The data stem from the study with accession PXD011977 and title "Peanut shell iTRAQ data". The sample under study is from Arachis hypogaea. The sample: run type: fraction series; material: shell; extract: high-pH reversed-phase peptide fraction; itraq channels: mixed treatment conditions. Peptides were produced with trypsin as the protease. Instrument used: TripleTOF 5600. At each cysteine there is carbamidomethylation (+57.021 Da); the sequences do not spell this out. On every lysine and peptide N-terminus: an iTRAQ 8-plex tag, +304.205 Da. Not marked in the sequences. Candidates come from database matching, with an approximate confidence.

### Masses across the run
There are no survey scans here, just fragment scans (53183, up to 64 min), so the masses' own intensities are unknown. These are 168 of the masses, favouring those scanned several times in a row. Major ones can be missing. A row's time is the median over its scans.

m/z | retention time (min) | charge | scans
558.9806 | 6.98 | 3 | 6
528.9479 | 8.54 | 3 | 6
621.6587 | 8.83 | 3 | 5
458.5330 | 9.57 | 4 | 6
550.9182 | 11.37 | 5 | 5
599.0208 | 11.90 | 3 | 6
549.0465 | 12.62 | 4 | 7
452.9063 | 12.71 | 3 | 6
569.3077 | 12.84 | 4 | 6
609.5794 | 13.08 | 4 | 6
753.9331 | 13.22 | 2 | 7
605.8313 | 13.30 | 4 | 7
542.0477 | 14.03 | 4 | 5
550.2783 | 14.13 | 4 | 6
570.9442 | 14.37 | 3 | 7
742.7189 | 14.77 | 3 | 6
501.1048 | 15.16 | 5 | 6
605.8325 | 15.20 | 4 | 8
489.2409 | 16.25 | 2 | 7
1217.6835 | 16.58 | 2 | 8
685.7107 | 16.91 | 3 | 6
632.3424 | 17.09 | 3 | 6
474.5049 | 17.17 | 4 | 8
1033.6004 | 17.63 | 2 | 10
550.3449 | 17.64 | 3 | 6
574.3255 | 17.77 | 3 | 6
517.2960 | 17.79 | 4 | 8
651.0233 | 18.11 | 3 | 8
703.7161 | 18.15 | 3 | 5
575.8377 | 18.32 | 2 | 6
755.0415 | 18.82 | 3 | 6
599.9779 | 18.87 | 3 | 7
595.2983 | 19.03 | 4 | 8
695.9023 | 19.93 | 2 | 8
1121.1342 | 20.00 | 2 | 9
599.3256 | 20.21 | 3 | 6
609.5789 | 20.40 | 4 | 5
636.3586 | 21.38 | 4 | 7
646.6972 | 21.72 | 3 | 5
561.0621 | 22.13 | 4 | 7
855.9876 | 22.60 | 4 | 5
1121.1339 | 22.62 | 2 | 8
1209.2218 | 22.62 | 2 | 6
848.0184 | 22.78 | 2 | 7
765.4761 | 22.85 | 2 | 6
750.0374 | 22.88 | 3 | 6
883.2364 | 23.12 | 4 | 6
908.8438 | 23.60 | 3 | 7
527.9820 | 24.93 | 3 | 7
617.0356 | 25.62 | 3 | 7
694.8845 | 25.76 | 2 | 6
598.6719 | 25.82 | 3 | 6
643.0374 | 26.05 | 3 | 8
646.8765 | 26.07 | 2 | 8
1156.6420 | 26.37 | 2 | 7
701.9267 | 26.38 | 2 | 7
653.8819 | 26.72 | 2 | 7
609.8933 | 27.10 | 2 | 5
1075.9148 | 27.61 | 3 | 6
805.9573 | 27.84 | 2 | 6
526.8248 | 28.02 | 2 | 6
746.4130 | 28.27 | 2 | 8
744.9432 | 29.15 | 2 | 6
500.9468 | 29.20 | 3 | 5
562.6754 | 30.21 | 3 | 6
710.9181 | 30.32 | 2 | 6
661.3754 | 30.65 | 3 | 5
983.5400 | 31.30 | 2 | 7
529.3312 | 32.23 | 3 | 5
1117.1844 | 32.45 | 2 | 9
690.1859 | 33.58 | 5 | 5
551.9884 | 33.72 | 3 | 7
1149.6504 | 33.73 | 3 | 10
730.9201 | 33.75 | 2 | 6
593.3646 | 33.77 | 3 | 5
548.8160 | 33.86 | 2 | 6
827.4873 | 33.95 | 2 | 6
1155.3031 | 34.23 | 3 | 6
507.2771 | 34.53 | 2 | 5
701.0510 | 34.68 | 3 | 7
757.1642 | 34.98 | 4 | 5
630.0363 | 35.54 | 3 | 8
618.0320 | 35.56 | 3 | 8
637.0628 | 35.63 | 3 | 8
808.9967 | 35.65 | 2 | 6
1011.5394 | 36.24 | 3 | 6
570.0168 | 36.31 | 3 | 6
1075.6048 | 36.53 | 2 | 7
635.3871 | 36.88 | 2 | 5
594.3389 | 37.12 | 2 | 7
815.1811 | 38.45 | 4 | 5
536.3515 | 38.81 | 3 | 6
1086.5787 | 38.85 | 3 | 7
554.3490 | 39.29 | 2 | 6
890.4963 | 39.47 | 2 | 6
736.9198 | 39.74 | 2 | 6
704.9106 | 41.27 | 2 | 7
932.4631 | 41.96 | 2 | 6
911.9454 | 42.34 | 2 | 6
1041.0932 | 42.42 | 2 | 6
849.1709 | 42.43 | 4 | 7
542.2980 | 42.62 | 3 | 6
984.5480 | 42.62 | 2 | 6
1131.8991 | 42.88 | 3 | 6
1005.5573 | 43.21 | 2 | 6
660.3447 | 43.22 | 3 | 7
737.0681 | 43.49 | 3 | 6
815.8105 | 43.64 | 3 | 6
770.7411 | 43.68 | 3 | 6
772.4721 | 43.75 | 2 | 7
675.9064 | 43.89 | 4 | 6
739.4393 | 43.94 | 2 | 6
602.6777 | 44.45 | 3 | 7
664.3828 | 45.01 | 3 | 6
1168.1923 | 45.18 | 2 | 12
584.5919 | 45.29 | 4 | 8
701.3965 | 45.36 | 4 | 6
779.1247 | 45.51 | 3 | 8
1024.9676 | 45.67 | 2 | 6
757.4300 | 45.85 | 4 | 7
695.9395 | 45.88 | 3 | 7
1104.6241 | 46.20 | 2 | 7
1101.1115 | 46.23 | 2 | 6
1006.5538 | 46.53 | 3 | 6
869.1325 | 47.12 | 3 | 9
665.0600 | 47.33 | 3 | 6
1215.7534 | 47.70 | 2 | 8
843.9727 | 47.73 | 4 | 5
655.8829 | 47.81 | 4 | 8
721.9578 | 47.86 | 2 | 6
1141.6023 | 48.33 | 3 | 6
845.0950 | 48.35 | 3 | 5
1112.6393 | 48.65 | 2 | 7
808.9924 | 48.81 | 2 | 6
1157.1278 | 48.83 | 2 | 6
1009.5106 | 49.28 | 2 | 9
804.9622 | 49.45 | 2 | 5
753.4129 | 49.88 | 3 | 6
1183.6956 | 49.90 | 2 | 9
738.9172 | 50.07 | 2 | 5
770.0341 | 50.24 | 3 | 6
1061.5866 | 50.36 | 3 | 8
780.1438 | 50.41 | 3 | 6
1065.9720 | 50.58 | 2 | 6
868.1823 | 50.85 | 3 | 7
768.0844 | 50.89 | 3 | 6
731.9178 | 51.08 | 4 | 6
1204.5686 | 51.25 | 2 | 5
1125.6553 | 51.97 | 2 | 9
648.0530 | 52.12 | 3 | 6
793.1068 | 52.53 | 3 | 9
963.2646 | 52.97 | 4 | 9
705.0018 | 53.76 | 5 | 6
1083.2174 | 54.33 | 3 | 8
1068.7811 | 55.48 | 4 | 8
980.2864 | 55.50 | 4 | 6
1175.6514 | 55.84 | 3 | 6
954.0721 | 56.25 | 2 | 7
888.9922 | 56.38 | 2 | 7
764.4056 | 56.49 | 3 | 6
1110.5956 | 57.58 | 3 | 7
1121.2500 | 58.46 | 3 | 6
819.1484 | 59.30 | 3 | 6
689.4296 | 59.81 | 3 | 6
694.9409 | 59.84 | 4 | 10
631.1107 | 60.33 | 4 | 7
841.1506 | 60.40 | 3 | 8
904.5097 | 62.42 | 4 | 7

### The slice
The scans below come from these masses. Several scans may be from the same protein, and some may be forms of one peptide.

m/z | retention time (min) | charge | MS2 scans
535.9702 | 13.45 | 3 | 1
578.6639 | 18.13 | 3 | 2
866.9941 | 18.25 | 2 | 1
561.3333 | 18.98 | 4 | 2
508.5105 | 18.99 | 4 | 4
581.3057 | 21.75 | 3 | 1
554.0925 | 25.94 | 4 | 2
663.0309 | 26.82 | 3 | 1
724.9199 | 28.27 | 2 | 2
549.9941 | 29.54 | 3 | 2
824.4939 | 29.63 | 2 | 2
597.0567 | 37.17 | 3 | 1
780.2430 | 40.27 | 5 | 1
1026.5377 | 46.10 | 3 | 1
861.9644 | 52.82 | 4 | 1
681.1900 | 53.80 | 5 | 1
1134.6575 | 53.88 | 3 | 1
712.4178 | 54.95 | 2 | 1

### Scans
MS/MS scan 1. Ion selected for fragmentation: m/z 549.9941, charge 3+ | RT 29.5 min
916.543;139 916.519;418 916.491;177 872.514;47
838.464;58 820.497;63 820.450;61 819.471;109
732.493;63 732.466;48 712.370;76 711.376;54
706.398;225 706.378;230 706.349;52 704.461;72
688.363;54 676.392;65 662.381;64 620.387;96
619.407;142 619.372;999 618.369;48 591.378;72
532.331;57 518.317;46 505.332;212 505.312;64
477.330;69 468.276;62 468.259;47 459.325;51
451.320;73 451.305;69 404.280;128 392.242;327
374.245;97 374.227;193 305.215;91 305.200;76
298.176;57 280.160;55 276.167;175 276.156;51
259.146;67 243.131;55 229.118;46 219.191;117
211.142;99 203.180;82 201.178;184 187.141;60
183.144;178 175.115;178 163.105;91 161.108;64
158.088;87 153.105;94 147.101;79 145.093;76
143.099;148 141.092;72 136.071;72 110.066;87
Possible peptides:
#1 SLNIPLSTLETR: 99%
Annotation:
259.146 y2-NH3
276.167 y2
298.176 internal-PLS
305.215 tag ion
392.242 b1
477.330 a2
505.332 b2
591.378 a3
619.372 b3
688.363 y6-H2O
704.461 a4
706.378 y6
732.466 b4
819.471 y7
916.519 y8

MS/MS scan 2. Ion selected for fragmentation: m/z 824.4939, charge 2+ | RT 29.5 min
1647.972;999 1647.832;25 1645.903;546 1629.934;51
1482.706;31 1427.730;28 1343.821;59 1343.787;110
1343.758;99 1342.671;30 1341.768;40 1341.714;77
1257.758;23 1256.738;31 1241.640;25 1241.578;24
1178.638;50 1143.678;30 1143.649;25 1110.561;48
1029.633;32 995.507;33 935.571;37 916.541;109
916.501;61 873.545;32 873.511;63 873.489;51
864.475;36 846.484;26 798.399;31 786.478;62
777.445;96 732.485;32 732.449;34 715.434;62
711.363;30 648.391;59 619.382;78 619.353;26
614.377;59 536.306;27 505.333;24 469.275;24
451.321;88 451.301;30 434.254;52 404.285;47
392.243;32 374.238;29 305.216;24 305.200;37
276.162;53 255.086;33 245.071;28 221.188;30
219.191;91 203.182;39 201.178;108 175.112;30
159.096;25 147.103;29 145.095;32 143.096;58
Same neutral mass as scan 1, in a different charge state and at about the same time. Recurring here: that scan's b1, b2, b3, b4, y2 and y8.
Possible peptides:
#1 SLNIPLSTLETR: 90%
Annotation:
276.162 y2
305.216 tag ion
392.243 b1
505.333 b2
619.353 y5
619.382 b3
715.434 b4-NH3
732.449 b4
916.501 y8
1029.633 b7
1143.649 y10
1256.738 y11
1647.972 precursor
Likely interfering peptide: ETIESMDEQNLSATYK (3+, m/z 823.10): y1 451.321, b3 648.391, y4 786.478, b5 864.475, y5 873.511, b6 995.507

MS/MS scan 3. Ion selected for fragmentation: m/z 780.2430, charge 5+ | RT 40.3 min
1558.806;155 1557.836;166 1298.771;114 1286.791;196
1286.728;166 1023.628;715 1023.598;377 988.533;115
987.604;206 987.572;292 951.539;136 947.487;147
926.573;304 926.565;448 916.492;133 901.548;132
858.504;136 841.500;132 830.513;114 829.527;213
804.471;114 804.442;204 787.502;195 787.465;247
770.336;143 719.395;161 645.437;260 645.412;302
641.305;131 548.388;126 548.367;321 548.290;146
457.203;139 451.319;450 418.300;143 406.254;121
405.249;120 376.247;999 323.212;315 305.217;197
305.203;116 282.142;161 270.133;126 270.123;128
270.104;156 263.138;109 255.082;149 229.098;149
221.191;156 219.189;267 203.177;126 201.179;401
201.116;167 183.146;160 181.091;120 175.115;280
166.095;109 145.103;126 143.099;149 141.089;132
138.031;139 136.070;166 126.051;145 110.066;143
Possible peptides:
#1 APLSNISPTTPPPIPSEPMVELAAGTPPPSPPK at M+1: 90%
Annotation:
282.142 internal-PPS
323.212 y3++
376.247 b1
405.249 internal-PPPI
406.254 y5-H2O++
451.319 y1
548.367 y2
645.412 y3
787.465 b5
926.565 y6
987.572 b7
1023.628 y7
1286.728 b10

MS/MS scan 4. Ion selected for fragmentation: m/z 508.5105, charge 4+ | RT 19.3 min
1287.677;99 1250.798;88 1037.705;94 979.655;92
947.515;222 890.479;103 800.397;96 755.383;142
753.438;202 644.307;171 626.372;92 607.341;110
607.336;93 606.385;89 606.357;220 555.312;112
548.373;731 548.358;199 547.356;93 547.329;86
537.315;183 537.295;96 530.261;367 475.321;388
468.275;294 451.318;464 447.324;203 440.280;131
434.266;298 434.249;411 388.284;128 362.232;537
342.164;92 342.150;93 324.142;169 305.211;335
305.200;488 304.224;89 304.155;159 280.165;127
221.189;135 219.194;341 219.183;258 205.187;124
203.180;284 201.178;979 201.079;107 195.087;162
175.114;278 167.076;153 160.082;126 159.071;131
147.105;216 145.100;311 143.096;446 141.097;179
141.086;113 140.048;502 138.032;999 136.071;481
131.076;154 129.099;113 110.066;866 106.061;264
Possible peptides:
#1 GLMFHGFHGVNPEER: 99%
Annotation:
304.155 y2
362.232 b1
447.324 a2
475.321 b2
530.261 y4
606.357 b3
644.307 y5
753.438 b4
800.397 y7
890.479 b5
947.515 b6

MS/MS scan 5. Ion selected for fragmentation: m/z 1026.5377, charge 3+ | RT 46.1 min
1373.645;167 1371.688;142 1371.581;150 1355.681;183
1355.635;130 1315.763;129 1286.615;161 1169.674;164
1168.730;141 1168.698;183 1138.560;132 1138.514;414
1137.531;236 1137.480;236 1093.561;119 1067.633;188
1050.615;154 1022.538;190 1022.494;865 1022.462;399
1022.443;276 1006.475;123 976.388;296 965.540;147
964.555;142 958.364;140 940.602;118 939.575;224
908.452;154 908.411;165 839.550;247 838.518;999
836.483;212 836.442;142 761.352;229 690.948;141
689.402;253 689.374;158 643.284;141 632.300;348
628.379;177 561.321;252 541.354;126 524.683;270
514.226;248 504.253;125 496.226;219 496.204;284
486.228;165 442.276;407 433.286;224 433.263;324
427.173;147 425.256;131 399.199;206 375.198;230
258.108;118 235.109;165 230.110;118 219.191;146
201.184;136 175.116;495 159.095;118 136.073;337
Possible peptides:
#1 QQQFQEFDYENFTQTPLSVGPLR at M+1: 85%
#2 QQQFQEFDYEN(+0.98)FTQTPLSVGPLR: 10%
A deamidated peptide is hard to tell from a heavier isotope of the unmodified one.
Annotation (top candidate):
136.073 Y immonium
175.116 y1
425.256 y4-NH3
433.263 b1
442.276 y4
541.354 y5
561.321 b2
628.379 y6
836.442 b4
838.518 y8
939.575 y9
1050.615 y10-NH3
1067.633 y10
1093.561 b6
1315.763 y12
1355.635 b8

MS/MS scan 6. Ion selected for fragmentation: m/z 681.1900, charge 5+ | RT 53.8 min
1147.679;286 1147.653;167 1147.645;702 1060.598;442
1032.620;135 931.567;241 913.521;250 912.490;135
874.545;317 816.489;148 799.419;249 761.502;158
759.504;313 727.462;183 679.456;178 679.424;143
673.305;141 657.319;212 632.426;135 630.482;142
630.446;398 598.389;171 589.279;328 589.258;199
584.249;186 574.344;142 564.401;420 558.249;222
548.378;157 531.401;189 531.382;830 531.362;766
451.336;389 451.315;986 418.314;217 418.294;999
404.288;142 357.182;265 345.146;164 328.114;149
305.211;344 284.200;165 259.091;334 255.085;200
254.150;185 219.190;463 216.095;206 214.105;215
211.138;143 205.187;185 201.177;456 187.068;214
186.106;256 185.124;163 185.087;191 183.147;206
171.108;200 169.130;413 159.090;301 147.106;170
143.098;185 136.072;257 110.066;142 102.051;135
Possible peptides:
#1 LLVEDGEPVGYGDPLIAVLPSFHDIK: 90%
Annotation:
254.150 internal-PVG
305.211 tag ion
418.294 b1
451.315 y1
531.382 b2
564.401 y2
584.249 internal-PSFHD
589.258 internal-PVGYGD
630.446 b3
679.424 y3
759.504 b4
816.489 y4
913.521 b6-H2O
1060.598 b7
1147.645 y7

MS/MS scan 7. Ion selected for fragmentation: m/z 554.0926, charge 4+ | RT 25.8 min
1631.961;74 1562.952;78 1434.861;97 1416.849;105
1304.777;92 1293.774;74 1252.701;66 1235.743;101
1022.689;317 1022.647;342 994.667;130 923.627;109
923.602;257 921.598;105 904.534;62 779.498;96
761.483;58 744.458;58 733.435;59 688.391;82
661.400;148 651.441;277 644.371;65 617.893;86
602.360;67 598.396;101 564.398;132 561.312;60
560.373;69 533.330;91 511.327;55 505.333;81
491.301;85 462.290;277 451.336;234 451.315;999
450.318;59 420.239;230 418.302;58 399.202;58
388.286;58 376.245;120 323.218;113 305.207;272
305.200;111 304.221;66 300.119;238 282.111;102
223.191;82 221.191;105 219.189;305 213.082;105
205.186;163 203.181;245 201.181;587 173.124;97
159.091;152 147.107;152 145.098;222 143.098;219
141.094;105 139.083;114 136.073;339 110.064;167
Possible peptides:
#1 WKVPDSLQSLK: 99%
Annotation:
159.091 W immonium
282.111 internal-PDS-H2O
300.119 internal-PDS
451.315 y1
491.301 b1
560.373 b4++
564.398 y2
651.441 y3
661.400 b6++
744.458 internal-KVPD
761.483 y4-H2O
779.498 y4
923.602 b2
994.667 a3
1022.647 b3
1304.777 b6-NH3
1416.849 b7-H2O
1434.861 b7
1562.952 b8
1631.961 b9-H2O

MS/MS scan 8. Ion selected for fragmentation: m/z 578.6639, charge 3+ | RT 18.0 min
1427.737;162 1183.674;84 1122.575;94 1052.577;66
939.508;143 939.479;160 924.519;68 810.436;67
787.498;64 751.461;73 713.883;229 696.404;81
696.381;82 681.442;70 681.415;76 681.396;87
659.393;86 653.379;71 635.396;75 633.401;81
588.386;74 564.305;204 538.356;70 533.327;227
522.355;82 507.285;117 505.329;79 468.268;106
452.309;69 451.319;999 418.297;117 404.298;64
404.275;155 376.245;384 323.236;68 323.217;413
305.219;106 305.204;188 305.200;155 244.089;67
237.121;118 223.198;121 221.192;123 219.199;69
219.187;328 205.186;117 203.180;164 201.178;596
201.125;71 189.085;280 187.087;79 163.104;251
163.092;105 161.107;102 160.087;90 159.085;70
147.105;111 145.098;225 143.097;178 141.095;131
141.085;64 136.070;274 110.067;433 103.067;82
Possible peptides:
#1 IDYGGELTEK at M+1: 99%
Annotation:
418.297 b1
451.319 y1
505.329 a2
533.327 b2
681.415 y3
696.381 b3
810.436 b5
939.479 b6
1052.577 b7

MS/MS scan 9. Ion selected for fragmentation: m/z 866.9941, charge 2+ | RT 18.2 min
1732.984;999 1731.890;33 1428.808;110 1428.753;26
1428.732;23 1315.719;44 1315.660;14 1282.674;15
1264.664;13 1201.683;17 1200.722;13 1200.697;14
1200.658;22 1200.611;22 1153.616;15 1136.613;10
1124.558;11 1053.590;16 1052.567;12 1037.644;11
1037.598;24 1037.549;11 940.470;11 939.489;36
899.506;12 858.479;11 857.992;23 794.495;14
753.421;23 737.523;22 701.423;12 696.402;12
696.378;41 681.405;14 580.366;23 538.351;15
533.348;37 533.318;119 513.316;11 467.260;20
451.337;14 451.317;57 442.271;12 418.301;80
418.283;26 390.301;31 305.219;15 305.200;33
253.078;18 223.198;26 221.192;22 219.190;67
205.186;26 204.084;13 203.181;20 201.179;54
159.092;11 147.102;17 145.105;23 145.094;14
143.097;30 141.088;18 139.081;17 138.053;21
Possible peptides:
#1 IDYGGELTEK: 99%
Annotation:
390.301 a1
418.301 b1
451.317 y1
533.318 b2
580.366 y2
681.405 y3
696.378 b3
753.421 b4
794.495 y4
857.992 precursor-H2O++
858.479 precursor-NH3++
939.489 b6
1037.598 y7
1052.567 b7
1153.616 b8
1200.658 y8
1264.664 b9-H2O
1282.674 b9
1315.660 y9
1732.984 precursor

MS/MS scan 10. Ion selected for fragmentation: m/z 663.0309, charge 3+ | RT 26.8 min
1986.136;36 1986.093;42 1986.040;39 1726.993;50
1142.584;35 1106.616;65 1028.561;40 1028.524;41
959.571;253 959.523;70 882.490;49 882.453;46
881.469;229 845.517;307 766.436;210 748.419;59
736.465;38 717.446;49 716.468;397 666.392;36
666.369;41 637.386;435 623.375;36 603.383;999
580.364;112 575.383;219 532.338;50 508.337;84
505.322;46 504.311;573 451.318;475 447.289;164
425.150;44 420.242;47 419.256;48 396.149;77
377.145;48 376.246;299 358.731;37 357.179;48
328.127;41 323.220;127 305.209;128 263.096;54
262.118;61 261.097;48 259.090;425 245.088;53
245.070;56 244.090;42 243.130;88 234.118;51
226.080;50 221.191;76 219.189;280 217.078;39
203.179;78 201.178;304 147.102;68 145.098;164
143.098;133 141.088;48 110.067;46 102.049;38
Possible peptides:
#1 AAGVLENFDEGEK: 99%
Annotation:
262.118 internal-NF
357.179 internal-LEN
376.246 b1
377.145 internal-NFD
447.289 b2
451.318 y1
504.311 b3
575.383 a4
580.364 y2
603.383 b4
637.386 y3
716.468 b5
748.419 y4-H2O
766.436 y4
845.517 b6
881.469 y5
1028.524 y6
1106.616 b8
1142.584 y7

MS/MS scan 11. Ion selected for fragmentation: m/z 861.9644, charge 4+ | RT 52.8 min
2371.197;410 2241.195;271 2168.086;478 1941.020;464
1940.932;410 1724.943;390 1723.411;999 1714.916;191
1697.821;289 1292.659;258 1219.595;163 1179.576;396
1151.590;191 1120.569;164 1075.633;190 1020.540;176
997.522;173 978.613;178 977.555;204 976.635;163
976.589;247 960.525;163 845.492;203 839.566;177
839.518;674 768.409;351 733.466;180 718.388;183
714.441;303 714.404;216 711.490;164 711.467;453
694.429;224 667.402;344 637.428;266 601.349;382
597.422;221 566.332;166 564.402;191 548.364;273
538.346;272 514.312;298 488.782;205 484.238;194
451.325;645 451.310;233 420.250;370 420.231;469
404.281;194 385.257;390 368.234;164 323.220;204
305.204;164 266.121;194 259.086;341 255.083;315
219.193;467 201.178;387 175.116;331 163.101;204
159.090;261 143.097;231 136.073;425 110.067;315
Possible peptides:
#1 DVTLSESDFRDEIEVAGAMVHQNLVPLR: 90%
Annotation:
175.116 y1
368.234 y3-NH3
385.257 y3
488.782 y8++
694.429 y6-NH3
839.518 y7
1075.633 y9
1151.590 b8
1940.932 b14
2168.086 b17

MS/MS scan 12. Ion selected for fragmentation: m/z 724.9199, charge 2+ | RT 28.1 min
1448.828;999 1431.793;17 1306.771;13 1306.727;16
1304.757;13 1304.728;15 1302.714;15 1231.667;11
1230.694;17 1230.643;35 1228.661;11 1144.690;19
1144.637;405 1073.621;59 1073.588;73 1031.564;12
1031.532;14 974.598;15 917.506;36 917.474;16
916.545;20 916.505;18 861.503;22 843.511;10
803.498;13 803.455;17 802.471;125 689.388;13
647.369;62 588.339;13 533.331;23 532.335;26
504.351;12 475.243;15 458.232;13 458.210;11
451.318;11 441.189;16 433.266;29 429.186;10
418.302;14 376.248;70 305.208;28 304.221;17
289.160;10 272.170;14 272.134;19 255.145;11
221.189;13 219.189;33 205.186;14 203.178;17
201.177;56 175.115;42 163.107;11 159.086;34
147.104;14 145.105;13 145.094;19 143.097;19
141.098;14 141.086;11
Possible peptides:
#1 AGVDLTLWNR: 99%
Annotation:
272.134 y2-NH3
289.160 y2
376.248 b1
433.266 b2
458.210 y3-NH3
475.243 y3
504.351 a3
532.335 b3
647.369 b4
802.471 y6
861.503 b6
917.474 y7
974.598 b7
1073.588 y9
1448.828 precursor

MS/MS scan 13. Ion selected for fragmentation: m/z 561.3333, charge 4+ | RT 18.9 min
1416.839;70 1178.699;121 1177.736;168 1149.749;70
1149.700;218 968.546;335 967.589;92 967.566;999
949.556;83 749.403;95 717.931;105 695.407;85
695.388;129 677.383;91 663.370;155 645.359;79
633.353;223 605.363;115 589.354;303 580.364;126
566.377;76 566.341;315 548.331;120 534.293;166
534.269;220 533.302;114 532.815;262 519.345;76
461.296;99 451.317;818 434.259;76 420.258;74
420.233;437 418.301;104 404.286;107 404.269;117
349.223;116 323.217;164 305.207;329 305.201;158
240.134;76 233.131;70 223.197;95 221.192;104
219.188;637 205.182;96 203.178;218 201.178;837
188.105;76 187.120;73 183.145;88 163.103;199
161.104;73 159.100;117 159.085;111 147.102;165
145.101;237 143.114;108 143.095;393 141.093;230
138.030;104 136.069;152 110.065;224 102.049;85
Possible peptides:
#1 DKDPIISGIEDK: 99%
Annotation:
420.233 b1
451.317 y1
532.815 b4++
533.302 y7++
548.331 y2-H2O
566.341 y2
589.354 b5++
677.383 y3-H2O
695.388 y3
717.931 b8++
949.556 b3-H2O
967.566 b3
1178.699 y8
1416.839 b8-H2O

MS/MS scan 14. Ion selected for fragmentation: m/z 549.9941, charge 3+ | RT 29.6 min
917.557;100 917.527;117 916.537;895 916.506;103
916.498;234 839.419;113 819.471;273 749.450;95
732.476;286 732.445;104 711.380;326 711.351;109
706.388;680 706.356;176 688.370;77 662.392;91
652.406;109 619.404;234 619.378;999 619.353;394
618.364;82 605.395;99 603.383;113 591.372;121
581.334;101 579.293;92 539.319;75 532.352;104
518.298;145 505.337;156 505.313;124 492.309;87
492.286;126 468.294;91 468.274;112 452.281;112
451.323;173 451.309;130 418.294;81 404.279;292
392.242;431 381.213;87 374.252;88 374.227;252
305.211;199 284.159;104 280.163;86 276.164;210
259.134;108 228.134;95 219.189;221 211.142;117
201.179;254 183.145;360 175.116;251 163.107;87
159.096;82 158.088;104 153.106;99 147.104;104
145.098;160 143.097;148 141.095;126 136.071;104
The same precursor as scan 1 and at about the same time. The peaks in common include scan 1's b1, b2, b3, y2, y7 and y8.
Possible peptides:
#1 SLNIPLSTLETR: 99%
Annotation:
175.116 y1
276.164 y2
305.211 tag ion
392.242 b1
505.337 b2
518.298 y4
591.372 a3
619.353 y5
619.378 b3
688.370 y6-H2O
732.445 b4
819.471 y7
916.506 y8

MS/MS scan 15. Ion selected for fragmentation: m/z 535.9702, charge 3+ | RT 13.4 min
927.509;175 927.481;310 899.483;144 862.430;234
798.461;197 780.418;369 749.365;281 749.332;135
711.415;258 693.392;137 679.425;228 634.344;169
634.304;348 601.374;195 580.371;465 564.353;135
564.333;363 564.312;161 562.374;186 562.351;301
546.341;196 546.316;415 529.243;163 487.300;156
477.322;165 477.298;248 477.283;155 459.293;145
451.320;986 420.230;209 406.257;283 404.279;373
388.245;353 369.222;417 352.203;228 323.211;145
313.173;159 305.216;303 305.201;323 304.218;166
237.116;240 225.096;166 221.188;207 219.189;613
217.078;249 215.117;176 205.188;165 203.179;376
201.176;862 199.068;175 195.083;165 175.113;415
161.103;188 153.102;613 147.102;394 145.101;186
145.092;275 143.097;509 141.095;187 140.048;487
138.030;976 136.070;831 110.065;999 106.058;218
Possible peptides:
#1 TASFSEVEK: 99%
Annotation:
305.216 tag ion
406.257 b1
451.320 y1
459.293 b2-H2O
477.298 b2
546.316 b3-H2O
562.351 y2-H2O
564.333 b3
580.371 y2
679.425 y3
693.392 b4-H2O
780.418 b5-H2O
899.483 a6
927.481 b6

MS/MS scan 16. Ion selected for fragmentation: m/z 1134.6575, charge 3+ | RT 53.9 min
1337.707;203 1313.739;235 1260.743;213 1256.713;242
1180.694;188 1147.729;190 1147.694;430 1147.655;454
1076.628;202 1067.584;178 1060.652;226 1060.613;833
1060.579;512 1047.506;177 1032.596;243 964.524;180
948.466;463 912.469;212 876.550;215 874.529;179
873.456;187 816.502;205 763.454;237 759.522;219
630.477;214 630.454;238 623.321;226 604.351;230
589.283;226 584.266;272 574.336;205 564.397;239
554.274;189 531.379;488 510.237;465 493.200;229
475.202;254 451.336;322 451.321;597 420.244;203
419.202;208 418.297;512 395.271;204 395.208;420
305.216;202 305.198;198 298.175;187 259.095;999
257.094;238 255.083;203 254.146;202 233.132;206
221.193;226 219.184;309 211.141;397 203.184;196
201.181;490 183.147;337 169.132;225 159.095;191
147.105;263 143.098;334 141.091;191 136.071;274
Same neutral mass as scan 6, at another charge and at about the same time. The peaks in common include that scan's b1, b2, b3, b7, y1, y2, y4 and y7.
Possible peptides:
#1 LLVEDGEPVGYGDPLIAVLPSFHDIK: 90%
Annotation:
305.216 tag ion
395.271 internal-PLIA
418.297 b1
451.321 y1
531.379 b2
564.397 y2
574.336 y7++
630.454 b3
763.454 y11-H2O++
816.502 y4
874.529 b5
1032.596 y6-H2O
1060.579 b7
1147.655 y7
1256.713 b9
1260.743 y8
1313.739 b10

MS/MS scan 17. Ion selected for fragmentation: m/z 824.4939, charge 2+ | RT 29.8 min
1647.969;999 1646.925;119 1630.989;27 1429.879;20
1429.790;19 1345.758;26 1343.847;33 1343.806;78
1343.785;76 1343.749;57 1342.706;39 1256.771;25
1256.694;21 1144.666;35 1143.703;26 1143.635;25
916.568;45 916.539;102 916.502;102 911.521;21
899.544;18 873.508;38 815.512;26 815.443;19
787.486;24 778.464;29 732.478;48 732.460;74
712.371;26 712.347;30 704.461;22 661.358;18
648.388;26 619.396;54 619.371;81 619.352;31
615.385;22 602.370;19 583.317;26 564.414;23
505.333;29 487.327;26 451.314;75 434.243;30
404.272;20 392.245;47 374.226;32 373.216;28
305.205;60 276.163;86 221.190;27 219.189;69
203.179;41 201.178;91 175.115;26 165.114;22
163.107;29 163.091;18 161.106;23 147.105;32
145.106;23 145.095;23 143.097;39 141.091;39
Same precursor as scan 2 and at about the same time. Recurring here: scan 2's b1, b2, b3, b4, y2, y5, y8 and y10.
Possible peptides:
#1 SLNIPLSTLETR: 90%
Annotation:
276.163 y2
392.245 b1
487.327 b2-H2O
505.333 b2
619.352 y5
619.371 b3
704.461 a4
732.460 b4
916.502 y8
1143.635 y10
1647.969 precursor

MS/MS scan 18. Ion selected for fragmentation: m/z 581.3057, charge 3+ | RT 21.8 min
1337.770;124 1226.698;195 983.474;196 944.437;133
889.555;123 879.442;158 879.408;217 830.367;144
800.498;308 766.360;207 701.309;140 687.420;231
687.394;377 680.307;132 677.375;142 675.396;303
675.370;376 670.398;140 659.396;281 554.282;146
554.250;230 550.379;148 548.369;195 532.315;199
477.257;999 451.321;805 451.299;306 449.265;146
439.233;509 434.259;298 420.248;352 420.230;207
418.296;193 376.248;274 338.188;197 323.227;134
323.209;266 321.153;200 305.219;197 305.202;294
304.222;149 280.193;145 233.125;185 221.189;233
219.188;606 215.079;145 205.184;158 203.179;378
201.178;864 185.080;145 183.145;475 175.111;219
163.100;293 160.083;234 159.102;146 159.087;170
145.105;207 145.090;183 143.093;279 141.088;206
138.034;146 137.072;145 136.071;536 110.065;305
Possible peptides: not identified

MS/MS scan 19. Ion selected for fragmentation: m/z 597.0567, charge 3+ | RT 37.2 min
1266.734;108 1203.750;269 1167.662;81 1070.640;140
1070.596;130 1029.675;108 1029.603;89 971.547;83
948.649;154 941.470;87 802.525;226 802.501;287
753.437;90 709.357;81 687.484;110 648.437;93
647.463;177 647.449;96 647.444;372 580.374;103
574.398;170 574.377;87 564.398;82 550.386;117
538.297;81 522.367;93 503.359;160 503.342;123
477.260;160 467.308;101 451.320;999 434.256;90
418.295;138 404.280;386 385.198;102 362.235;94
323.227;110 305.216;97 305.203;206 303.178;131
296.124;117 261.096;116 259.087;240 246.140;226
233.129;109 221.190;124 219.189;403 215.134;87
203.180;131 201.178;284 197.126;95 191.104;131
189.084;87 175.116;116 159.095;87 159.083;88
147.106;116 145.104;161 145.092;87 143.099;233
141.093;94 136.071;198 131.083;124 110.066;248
Possible peptides:
#1 VVALDINLPVK: 99%
Annotation:
305.216 tag ion
404.280 b1
451.320 y1
503.342 b2
550.386 y2
574.377 b3
647.444 y3
687.484 b4
802.501 b5

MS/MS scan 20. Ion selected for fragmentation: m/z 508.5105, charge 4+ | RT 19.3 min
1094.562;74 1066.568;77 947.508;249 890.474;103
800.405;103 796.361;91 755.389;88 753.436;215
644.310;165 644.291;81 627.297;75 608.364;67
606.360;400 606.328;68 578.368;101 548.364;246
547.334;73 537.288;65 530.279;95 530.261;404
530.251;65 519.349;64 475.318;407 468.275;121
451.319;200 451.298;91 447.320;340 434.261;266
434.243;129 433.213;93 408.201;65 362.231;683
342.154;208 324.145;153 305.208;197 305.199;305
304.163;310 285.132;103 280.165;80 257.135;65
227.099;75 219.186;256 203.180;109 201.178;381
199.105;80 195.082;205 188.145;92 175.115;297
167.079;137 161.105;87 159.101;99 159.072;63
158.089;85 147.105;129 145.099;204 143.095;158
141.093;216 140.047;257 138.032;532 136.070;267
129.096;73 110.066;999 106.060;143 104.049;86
The same precursor as scan 4 and at about the same time. Shared peaks include scan 4's b2, b3, b4, b5, b6, y2, y4 and y7.
Possible peptides:
#1 GLMFHGFHGVNPEER: 99%
Annotation:
304.163 y2
362.231 b1
408.201 internal-HGVN
433.213 y3
447.320 a2
475.318 b2
530.261 y4
578.368 a3
606.360 b3
644.291 y5
753.436 b4
800.405 y7
890.474 b5
947.508 b6
1094.562 b7

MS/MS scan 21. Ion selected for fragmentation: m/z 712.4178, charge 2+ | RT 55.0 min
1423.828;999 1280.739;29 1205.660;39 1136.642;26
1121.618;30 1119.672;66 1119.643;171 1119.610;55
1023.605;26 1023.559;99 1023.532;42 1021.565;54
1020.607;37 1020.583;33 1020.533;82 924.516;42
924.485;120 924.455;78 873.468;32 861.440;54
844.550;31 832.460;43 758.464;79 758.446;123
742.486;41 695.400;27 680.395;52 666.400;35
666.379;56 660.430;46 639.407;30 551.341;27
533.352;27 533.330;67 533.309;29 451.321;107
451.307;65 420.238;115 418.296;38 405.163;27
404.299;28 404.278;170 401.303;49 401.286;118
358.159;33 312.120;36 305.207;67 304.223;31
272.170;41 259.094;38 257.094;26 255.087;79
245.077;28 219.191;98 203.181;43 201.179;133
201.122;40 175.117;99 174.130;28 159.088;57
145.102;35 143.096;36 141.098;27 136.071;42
Possible peptides:
#1 VFDLEDLLR: 99%
Annotation:
175.117 y1
401.286 y3
404.278 b1
533.330 b2-H2O
551.341 b2
666.379 b3
758.446 y6
873.468 y7
1020.533 y8
1023.532 b6

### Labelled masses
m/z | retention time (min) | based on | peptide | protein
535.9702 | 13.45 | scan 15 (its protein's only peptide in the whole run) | TASFSEVEK | AMP-dependent synthetase/ligase domain-containing protein (A0A445BMM9) (rests on one peptide)
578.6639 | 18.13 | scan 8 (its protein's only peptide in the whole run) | IDYGGELTEK at M+1 | PDZ domain-containing protein (A0A444ZX67) (rests on one peptide)
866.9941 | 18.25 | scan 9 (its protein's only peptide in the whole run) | IDYGGELTEK | PDZ domain-containing protein (A0A444ZX67) (rests on one peptide)
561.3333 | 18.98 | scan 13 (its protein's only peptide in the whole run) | DKDPIISGIEDK | procollagen-proline 4-dioxygenase (A0A445ELT5) (rests on one peptide)
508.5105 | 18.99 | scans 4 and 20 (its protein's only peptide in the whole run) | GLMFHGFHGVNPEER | 7,8-dihydroneopterin aldolase (A0A445DKI3) (rests on one peptide)
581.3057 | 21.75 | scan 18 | no label | -
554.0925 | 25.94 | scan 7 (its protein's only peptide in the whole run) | WKVPDSLQSLK | GST N-terminal domain-containing protein (A0A445DQE6) (rests on one peptide)
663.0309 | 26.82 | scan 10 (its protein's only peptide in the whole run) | AAGVLENFDEGEK | NADH-ubiquinone reductase complex 1 MLRQ subunit (A0A445D0J2) (rests on one peptide)
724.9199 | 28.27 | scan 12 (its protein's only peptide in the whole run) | AGVDLTLWNR | Glyoxylate/succinic semialdehyde reductase (A0A445BUV7) (rests on one peptide)
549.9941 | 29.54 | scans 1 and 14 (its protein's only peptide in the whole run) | SLNIPLSTLETR | MOCS3 (rests on one peptide)
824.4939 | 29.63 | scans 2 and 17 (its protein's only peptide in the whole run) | SLNIPLSTLETR | MOCS3 (rests on one peptide)
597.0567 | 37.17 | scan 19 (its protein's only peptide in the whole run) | VVALDINLPVK | CBS domain-containing protein (A0A445CNI3) (rests on one peptide)
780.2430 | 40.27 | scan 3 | APLSNISPTTPPPIPSEPMVELAAGTPPPSPPK at M+1 | Lipoyl-binding domain-containing protein (A0A444X1X5)
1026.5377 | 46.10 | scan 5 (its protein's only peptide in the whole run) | QQQFQEFDYENFTQTPLSVGPLR at M+1 | MOCS3 (rests on one peptide)
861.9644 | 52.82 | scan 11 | DVTLSESDFRDEIEVAGAMVHQNLVPLR | Protein kinase domain-containing protein (A0A445D1G3)
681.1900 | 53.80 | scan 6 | LLVEDGEPVGYGDPLIAVLPSFHDIK | Lipoyl-binding domain-containing protein (A0A444X1X5)
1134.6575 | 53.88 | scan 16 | LLVEDGEPVGYGDPLIAVLPSFHDIK | Lipoyl-binding domain-containing protein (A0A444X1X5)
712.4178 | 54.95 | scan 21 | VFDLEDLLR | Protein kinase domain-containing protein (A0A445D1G3)

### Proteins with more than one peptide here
- Scans 1, 2, 5, 14 and 17: 2 peptides of Adenylyltransferase and sulfurtransferase MOCS3 (MOCS3, A0A445C3F4). These scans cover residues 316-338 and 382-393 of its 464 residues.
- Scans 3, 6 and 16: 2 peptides of Lipoyl-binding domain-containing protein (Ahy_B10g102348, A0A444X1X5). These scans cover residues 140-172 and 264-289 of its 289 residues.
- Scans 11 and 21: 2 peptides of Protein kinase domain-containing protein (Ahy_A05g022774, A0A445D1G3). These scans cover residues 343-351 and 383-410 of its 643 residues.